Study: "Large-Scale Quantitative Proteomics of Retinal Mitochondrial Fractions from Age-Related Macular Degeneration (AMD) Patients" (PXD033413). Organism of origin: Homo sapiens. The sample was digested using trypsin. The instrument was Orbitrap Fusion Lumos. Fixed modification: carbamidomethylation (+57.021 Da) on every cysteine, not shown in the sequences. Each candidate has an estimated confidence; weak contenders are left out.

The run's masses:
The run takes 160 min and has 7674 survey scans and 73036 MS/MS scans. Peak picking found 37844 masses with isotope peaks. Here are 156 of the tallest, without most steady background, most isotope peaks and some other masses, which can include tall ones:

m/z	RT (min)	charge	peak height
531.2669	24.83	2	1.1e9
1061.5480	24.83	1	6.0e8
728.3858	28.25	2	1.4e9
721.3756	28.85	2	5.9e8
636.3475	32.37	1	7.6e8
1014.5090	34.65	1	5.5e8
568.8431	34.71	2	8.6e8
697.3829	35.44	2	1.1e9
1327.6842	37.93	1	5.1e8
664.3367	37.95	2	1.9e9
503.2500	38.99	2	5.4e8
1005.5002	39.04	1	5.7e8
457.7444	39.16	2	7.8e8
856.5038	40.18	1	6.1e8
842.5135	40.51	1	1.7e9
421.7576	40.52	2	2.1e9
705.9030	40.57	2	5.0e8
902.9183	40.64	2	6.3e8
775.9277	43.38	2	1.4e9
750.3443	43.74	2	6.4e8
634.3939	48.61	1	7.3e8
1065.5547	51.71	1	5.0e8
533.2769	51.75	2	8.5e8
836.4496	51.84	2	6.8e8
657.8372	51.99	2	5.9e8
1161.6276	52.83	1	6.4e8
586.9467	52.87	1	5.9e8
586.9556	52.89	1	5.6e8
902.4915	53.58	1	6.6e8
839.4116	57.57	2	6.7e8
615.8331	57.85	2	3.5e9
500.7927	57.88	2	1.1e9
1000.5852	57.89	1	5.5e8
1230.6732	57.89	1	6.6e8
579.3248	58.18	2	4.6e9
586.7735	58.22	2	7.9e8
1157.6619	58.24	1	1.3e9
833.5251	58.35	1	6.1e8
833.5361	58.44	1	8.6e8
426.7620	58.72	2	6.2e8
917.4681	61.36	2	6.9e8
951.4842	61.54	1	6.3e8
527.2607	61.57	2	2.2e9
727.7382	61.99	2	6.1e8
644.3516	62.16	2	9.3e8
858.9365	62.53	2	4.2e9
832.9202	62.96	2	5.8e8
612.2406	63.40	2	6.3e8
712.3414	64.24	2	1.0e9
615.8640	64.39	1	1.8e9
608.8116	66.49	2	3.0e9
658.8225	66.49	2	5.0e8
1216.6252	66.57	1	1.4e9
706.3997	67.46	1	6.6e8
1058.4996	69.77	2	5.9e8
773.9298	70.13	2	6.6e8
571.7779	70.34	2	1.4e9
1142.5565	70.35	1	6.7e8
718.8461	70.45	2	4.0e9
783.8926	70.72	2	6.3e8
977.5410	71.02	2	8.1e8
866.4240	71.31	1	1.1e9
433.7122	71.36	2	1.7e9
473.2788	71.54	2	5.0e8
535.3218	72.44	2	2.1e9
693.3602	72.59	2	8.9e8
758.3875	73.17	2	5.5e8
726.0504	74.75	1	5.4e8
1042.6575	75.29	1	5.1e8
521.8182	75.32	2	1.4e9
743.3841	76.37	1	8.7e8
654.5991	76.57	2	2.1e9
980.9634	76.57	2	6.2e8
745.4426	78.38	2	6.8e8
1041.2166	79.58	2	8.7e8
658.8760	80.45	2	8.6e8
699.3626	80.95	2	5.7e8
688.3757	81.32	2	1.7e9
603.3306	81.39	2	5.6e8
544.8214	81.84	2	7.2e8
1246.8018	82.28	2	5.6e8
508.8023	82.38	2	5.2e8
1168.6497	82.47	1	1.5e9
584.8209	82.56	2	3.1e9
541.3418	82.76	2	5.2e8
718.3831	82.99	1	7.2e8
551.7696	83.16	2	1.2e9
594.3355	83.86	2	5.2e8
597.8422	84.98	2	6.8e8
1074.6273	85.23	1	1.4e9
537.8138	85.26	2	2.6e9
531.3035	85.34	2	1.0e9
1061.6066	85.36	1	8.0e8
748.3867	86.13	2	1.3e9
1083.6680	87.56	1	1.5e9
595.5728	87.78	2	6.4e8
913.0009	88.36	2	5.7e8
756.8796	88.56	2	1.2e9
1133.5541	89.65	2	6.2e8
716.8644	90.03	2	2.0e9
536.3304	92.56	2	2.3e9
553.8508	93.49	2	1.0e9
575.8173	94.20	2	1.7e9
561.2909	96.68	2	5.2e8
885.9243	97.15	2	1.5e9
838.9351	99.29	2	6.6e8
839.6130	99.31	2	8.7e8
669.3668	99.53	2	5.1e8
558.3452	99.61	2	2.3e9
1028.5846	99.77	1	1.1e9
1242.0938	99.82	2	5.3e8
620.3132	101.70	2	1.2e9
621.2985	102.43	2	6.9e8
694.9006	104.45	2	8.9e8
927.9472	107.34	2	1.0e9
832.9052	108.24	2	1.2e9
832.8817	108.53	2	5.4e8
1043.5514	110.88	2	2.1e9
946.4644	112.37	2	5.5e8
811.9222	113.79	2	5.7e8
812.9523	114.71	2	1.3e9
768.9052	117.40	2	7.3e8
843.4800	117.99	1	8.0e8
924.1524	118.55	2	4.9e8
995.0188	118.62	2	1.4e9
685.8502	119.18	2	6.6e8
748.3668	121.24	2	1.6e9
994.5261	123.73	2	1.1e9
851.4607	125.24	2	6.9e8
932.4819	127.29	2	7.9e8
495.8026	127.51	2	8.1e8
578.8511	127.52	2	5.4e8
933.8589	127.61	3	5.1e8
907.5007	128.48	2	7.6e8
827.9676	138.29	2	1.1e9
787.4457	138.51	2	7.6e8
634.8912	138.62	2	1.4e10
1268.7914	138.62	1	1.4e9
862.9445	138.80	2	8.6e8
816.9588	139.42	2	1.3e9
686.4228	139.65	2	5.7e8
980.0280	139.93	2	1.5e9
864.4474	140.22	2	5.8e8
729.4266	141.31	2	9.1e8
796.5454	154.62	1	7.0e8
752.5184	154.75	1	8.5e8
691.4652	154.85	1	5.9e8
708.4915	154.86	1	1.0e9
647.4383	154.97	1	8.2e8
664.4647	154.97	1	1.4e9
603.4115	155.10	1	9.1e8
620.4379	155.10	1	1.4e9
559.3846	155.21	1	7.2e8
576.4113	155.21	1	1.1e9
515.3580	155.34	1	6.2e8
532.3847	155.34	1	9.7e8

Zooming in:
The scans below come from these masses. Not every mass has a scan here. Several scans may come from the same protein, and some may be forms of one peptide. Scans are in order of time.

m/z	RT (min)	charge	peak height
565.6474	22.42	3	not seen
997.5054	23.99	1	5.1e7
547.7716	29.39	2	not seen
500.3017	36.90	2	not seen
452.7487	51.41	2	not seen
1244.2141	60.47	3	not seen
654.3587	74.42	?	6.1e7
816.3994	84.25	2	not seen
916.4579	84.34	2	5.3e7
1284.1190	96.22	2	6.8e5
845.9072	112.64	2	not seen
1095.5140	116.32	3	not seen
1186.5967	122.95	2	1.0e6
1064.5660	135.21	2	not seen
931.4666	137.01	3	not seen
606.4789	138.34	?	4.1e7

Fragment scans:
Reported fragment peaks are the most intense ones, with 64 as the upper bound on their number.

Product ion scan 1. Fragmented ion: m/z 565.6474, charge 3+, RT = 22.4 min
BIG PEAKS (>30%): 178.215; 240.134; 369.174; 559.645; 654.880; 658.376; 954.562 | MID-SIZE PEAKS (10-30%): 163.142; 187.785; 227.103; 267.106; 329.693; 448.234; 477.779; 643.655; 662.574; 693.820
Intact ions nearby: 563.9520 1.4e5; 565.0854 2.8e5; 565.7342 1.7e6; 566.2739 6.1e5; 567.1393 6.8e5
Interpretation: EKEPEKPAKPLTAEK
Match probability: 0.90
Assignments:
240.134  b(2)-H2O
559.645  parent-H2O 3+
654.880  y(12) 2+
954.562  y(9)
658.376  y(6)
369.174  b(3)-H2O
227.103  int EP
477.779  y(9) 2+
329.693  y(6) 2+

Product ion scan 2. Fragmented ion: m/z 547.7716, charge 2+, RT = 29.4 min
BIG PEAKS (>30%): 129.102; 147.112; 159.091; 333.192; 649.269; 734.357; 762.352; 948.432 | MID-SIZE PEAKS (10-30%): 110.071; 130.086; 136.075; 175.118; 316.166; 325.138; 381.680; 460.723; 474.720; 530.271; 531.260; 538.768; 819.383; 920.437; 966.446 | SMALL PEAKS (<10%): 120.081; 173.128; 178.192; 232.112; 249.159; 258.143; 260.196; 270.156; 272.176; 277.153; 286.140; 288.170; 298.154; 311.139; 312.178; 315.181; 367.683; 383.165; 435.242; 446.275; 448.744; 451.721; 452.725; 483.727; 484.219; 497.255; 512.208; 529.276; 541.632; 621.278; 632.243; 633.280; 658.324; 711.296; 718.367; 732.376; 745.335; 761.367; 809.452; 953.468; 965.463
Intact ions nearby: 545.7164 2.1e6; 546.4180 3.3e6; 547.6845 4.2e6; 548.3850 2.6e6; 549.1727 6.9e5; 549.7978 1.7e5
Interpretation: [-17.0265]-QDREHLWK
Match probability: 0.99
Assignments:
762.352  b(6)
649.269  b(5)
159.091  imm. W
333.192  y(2)
734.357  a(6)
129.102  y(1)-H2O
948.432  b(7)
147.112  y(1)
474.720  b(7) 2+
110.071  imm. H
130.086  y(1)-NH3
381.680  b(6) 2+
920.437  a(7)
538.768  parent-H2O 2+
325.138  b(5) 2+
316.166  y(2)-NH3
446.275  y(3)
512.208  b(4)
621.278  a(5)
632.243  b(5)-NH3
383.165  b(3)
315.181  y(2)-H2O

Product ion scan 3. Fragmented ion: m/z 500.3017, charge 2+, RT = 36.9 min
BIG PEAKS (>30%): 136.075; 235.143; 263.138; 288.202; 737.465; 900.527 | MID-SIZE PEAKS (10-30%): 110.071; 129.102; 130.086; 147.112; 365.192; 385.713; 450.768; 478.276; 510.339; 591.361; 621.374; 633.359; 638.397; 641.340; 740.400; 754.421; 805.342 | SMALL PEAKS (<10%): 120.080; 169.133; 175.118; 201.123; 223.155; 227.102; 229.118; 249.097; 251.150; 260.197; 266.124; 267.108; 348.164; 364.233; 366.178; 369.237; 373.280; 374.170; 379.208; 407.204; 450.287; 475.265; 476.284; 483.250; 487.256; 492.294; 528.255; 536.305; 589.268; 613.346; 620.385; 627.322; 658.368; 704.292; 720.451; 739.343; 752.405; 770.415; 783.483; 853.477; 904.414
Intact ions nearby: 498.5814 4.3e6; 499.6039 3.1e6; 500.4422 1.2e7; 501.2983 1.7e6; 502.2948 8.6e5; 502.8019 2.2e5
Interpretation: VYVQHLLK
Match probability: 0.99
Assignments:
235.143  a(2)
737.465  y(6)
136.075  imm. Y
900.527  y(7)
263.138  b(2)
638.397  y(5)
510.339  y(4)
147.112  y(1)
450.768  y(7) 2+
110.071  imm. H
478.276  int VQHL
129.102  y(1)-H2O
365.192  int VQH
621.374  y(5)-NH3
130.086  y(1)-NH3
260.197  y(2)
251.150  int HL
369.237  y(6) 2+
373.280  y(3)
627.322  b(5)
379.208  int QHL
528.255  int YVQH
364.233  int HLL
492.294  int QHLL
266.124  int QH
223.155  int HL-CO

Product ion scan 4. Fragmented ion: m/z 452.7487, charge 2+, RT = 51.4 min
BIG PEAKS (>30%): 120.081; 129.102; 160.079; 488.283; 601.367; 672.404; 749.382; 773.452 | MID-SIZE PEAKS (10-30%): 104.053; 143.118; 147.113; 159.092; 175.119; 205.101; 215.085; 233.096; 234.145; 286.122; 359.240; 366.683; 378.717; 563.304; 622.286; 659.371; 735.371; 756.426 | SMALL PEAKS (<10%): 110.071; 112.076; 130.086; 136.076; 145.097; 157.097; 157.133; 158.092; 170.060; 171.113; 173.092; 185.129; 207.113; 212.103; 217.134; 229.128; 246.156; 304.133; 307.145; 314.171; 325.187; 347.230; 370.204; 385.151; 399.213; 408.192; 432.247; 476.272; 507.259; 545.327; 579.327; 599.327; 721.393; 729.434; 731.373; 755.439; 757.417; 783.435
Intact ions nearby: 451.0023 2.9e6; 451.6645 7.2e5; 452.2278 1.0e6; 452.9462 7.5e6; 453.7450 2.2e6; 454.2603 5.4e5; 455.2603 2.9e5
Interpretation: MTALELAR
Match probability: 0.99
Assignments:
672.404  y(6)
773.452  y(7)
601.367  y(5)
488.283  y(4)
104.053  imm. M
205.101  a(2)
215.085  b(2)-H2O
175.119  y(1)
286.122  b(3)-H2O
359.240  y(3)
233.096  b(2)
378.717  y(7)-NH3 2+
756.426  y(7)-NH3
157.133  int AL-CO
185.129  int AL
145.097  int TA-CO
304.133  b(3)
173.092  int TA
314.171  int ALE
158.092  y(1)-NH3
246.156  y(2)
229.128  y(2)-NH3
755.439  y(7)-H2O

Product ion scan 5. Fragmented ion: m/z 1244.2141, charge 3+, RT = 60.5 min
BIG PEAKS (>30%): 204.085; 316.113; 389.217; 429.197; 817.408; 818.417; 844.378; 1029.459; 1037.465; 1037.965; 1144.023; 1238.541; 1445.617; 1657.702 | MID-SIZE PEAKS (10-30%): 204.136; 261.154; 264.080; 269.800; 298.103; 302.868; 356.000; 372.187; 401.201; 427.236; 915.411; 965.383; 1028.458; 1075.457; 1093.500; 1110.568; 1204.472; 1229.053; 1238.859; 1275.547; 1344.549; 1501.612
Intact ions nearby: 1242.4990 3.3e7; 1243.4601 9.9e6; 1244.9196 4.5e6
Interpretation: EADLVTTHELGHNFGAEHDPDGLAECAPNEDQGGK
Match probability: 0.90
Assignments:
844.378  y(8)
1657.702  y(16)
1445.617  y(14)
1037.965  b(19) 2+ isotope
316.113  b(3)
1037.465  b(19) 2+
1238.541  parent-NH3 3+
429.197  b(4)
389.217  y(4)
915.411  y(9)
372.187  y(4)-NH3
261.154  y(3)
1075.457  y(10)
1204.472  y(11)
1028.458  b(19)-H2O 2+
298.103  b(3)-H2O
1275.547  y(12)
401.201  a(4)
204.136  y(2)

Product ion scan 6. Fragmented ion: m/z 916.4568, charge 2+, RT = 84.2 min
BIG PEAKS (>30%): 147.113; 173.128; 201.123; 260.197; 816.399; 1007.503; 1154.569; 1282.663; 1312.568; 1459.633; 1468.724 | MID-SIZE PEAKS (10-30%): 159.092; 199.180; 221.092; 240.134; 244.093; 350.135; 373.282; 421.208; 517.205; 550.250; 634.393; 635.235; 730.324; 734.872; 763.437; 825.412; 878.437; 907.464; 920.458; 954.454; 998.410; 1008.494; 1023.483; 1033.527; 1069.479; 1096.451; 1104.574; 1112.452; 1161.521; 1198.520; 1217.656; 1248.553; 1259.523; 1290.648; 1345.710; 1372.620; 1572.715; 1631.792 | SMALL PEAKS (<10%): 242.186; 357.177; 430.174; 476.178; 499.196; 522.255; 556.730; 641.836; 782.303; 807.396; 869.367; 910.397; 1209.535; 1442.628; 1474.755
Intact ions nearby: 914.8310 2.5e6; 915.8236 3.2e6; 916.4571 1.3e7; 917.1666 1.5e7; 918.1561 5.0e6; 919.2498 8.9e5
Interpretation: SIYGEKFEDENFILK
Match probability: 0.99
Assignments:
173.128  a(2)
260.197  y(2)
1154.569  y(9)
1312.568  b(11)
147.113  y(1)
201.123  b(2)
816.399  y(13) 2+
1459.633  b(12)
1007.503  y(8)
1282.663  y(10)
1468.724  y(12)
763.437  y(6)
350.135  int YGE
1631.792  y(13)
1069.479  b(9)
373.282  y(3)
1198.520  b(10)
1572.715  b(13)
825.412  b(7)
221.092  int YG
954.454  b(8)
734.872  y(12) 2+
244.093  int EN
634.393  y(5)
421.208  b(4)
550.250  b(5)
730.324  b(12) 2+
807.396  b(7)-H2O
522.255  a(5)
641.836  y(10) 2+
242.186  y(2)-H2O
Further peaks fit a co-eluting peptide: KTQEQLALEMAELTAR (2+, m/z 916.48): y(9) 1033.527, y(10) 1104.574, y(11) 1217.656, y(12) 1345.710, y(13) 1474.755

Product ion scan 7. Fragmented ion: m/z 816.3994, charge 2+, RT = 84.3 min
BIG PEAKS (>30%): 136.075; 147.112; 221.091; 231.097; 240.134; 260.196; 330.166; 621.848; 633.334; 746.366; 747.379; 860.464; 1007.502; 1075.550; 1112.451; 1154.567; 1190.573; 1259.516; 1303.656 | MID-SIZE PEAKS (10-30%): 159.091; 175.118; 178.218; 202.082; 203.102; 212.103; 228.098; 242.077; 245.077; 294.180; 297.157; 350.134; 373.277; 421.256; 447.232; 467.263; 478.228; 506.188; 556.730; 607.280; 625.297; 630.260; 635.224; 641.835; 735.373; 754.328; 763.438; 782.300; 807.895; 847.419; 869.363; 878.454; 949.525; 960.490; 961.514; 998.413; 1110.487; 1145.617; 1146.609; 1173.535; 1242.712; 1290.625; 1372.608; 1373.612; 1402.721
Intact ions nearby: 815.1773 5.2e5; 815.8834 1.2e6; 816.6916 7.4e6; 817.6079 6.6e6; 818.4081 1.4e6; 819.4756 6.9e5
Relative to scan 6, the neutral mass is about 200.11 Da lighter. Recurring here: that scan's y(1), y(2), y(3), y(6), y(8), y(9) and y(10) 2+. Moved by the same mass: that scan's b(4) to 221.091 (b(2) here), b(5) to 350.134 (b(3) here), b(7) to 625.297 (b(5) here), b(9) to 869.363 (b(7) here), b(10) to 998.413 (b(8) here).
Interpretation: YGEKFEDENFILK
Match probability: 0.99
Assignments:
1154.567  y(9)
260.196  y(2)
147.112  y(1)
1007.502  y(8)
1112.451  b(9)
136.075  imm. Y
1259.516  b(10)
221.091  b(2)
998.413  b(8)
625.297  b(5)
641.835  y(10) 2+
556.730  b(9) 2+
878.454  y(7)
763.438  y(6)
607.280  b(5)-H2O
350.134  b(3)
1373.612  b(11) isotope
373.277  y(3)
630.260  b(10) 2+
869.363  b(7)
478.228  b(4)
1372.608  b(11)
506.188  int DENF
245.077  int ED

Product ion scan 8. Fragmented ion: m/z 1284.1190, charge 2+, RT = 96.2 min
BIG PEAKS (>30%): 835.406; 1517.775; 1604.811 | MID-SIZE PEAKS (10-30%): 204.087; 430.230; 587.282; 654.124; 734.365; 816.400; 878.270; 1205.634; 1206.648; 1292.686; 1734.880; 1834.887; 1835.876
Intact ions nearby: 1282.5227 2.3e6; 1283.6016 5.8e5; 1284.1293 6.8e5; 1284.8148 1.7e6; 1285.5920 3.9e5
Interpretation: GEGTLFQTESPQSGSILTEETEVK
Match probability: 0.90
Assignments:
1517.775  y(14)
1604.811  y(15)
835.406  y(7)
1206.648  y(11) isotope
587.282  b(6)-H2O
1835.876  y(17) isotope
1205.634  y(11)
734.365  y(6)
1834.887  y(17)
816.400  b(8)-H2O

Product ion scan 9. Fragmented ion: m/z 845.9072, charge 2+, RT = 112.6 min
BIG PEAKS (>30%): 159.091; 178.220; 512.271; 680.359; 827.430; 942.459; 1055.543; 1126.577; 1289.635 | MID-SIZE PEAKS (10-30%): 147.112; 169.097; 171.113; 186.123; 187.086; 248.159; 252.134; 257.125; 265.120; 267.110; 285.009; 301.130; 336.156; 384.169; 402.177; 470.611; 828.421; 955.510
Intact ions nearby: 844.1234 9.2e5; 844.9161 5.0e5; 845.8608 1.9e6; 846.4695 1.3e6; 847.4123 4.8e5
Interpretation: GGWTYAIDFPATYTK
Match probability: 0.99
Assignments:
159.091  imm. W
680.359  y(6)
1126.577  y(10)
827.430  y(7)
1055.543  y(9)
942.459  y(8)
1289.635  y(11)
512.271  y(4)
384.169  b(4)-H2O
336.156  int TYA
301.130  b(3)
265.120  int TY
402.177  b(4)
248.159  y(2)
169.097  int PA
147.112  y(1)

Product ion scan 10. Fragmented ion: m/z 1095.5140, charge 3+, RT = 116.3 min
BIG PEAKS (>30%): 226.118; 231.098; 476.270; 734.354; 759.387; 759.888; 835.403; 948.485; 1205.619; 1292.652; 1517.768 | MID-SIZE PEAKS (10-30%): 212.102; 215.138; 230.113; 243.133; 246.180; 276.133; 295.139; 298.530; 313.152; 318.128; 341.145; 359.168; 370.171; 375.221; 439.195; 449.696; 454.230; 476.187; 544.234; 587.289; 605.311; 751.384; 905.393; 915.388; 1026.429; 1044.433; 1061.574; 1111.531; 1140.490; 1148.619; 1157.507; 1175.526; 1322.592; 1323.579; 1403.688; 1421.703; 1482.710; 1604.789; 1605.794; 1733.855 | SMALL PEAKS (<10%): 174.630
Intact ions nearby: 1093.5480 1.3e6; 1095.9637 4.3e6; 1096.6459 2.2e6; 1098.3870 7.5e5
Against scan 8, the neutral mass is about 717.30 Da heavier. Recurring here: that scan's y(6), y(7), y(11), y(14) and y(15).
Interpretation: ELAGTMDGEGTLFQTESPQSGSILTEETEVK
Match probability: 0.99
Assignments:
1517.768  y(14)
948.485  y(8)
226.118  int PQ
835.403  y(7)
1292.652  y(12)
759.888  y(14) 2+ isotope
1205.619  y(11)
759.387  y(14) 2+
734.354  y(6)
476.270  y(4)
231.098  int TE
1605.794  y(15) isotope
1175.526  b(12)
454.230  b(5)-H2O
605.311  y(5)
1061.574  y(9)
1403.688  y(13)-NH3
1604.789  y(15)
246.180  y(2)
313.152  int SPQ
276.133  int FQ
215.138  a(2)
1157.507  b(12)-H2O
359.168  y(6)-NH3 2+
1322.592  b(13)
1044.433  b(11)-H2O
370.171  int PQSG
1733.855  y(16)
243.133  b(2)
212.102  int QT-H2O
375.221  y(3)
295.139  int SPQ-H2O
318.128  int TES
230.113  int QT

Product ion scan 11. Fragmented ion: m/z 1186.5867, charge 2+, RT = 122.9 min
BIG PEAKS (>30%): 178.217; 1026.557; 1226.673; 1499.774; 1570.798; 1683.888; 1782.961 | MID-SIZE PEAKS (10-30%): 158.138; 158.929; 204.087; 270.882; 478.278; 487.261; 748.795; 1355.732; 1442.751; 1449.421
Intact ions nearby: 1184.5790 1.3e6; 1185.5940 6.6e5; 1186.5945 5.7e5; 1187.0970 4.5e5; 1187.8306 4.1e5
Interpretation: SDNSWVLAGSESLPVETLGPASR
Match probability: 0.90
Assignments:
1026.557  y(10)
1499.774  y(15)
1570.798  y(16)
1683.888  y(17)
1226.673  y(12)
1782.961  y(18)
1442.751  y(14)
487.261  y(5)

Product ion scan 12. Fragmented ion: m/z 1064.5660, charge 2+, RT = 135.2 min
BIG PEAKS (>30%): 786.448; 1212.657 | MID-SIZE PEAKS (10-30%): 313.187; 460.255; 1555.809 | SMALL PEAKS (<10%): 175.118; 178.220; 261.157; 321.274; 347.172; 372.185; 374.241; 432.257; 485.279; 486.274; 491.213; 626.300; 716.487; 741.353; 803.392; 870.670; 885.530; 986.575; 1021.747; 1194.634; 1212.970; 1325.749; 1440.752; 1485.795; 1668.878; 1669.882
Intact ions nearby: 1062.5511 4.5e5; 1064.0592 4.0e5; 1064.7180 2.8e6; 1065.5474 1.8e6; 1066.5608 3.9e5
Interpretation: IAQFLS[+27.9949]DIPETVPLSTVNR
Match probability: 0.90
Assignments:
1212.657  y(11)
786.448  y(7)
313.187  b(3)
1555.809  y(14)
460.255  b(4)
261.157  int FL
803.392  b(7)
1325.749  y(12)
347.172  int AQF
432.257  a(4)
1669.882  y(15) isotope
986.575  y(9)
1194.634  y(11)-H2O
1668.878  y(15)
491.213  int FLS[+27.9949]D
1440.752  y(13)
485.279  y(9)-NH3 2+
175.118  y(1)

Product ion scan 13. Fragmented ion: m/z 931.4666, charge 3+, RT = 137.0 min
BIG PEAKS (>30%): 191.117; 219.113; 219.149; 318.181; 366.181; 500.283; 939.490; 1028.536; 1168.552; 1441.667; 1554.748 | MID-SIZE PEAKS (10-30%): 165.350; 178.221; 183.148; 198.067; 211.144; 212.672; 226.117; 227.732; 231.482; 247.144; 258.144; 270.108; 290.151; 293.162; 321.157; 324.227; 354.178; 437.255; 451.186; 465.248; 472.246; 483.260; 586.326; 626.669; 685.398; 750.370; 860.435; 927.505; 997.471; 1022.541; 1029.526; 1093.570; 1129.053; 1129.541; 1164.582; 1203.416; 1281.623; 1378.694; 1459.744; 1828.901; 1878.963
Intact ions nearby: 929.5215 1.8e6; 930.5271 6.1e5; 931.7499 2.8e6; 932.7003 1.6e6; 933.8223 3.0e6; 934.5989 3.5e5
Interpretation: FAFVASEYPLILCLGNHCSLPQQK
Match probability: 0.99
Assignments:
500.283  y(4)
366.181  b(3)
219.113  b(2)
939.490  y(16) 2+
191.117  a(2)
1554.748  y(13)
1441.667  y(12)
1168.552  y(10)
219.149  int FV-CO
318.181  int AFV
211.144  int PL
1164.582  y(20) 2+
324.227  int PLI
1281.623  y(11)
183.148  int PL-CO
465.248  b(4)
226.117  int PQ
437.255  a(4)
860.435  y(7)
258.144  y(2)-NH3
1129.053  y(19) 2+
247.144  int FV
483.260  y(4)-NH3
354.178  int PQQ

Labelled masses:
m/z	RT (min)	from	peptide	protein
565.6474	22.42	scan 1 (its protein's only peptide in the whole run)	EKEPEKPAKPLTAEK	SMAP1 (rests on one peptide)
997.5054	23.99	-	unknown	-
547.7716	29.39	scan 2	[-17.0265]-QDREHLWK	POR
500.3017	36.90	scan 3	VYVQHLLK	POR
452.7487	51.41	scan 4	MTALELAR	DHRS13
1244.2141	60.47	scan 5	EADLVTTHELGHNFGAEHDPDGLAECAPNEDQGGK	ADAM17
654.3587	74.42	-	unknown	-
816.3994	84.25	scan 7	YGEKFEDENFILK	PPIA
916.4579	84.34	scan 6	SIYGEKFEDENFILK	PPIA
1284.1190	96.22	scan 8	GEGTLFQTESPQSGSILTEETEVK	PBXIP1
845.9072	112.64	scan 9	GGWTYAIDFPATYTK	TECPR1
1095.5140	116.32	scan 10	ELAGTMDGEGTLFQTESPQSGSILTEETEVK	PBXIP1
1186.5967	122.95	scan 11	SDNSWVLAGSESLPVETLGPASR	PBXIP1
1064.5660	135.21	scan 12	IAQFLS[+27.9949]DIPETVPLSTVNR	ACAA1
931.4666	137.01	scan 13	FAFVASEYPLILCLGNHCSLPQQK	PLCL1
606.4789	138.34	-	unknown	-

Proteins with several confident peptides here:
- Scans 2 and 3: 2 peptides of NADPH--cytochrome P450 reductase (POR, P16435). These scans cover residues 603-618 of its 677 residues.
- Scans 6 and 7: 2 peptides of Peptidyl-prolyl cis-trans isomerase A (PPIA, P62937). These scans cover residues 77-91 of its 165 residues.
- Scans 8, 10 and 11: 3 peptides of Pre-B-cell leukemia transcription factor-interacting protein 1 (PBXIP1, Q96AQ6). These scans cover residues 7-29 and 51-81 of its 731 residues.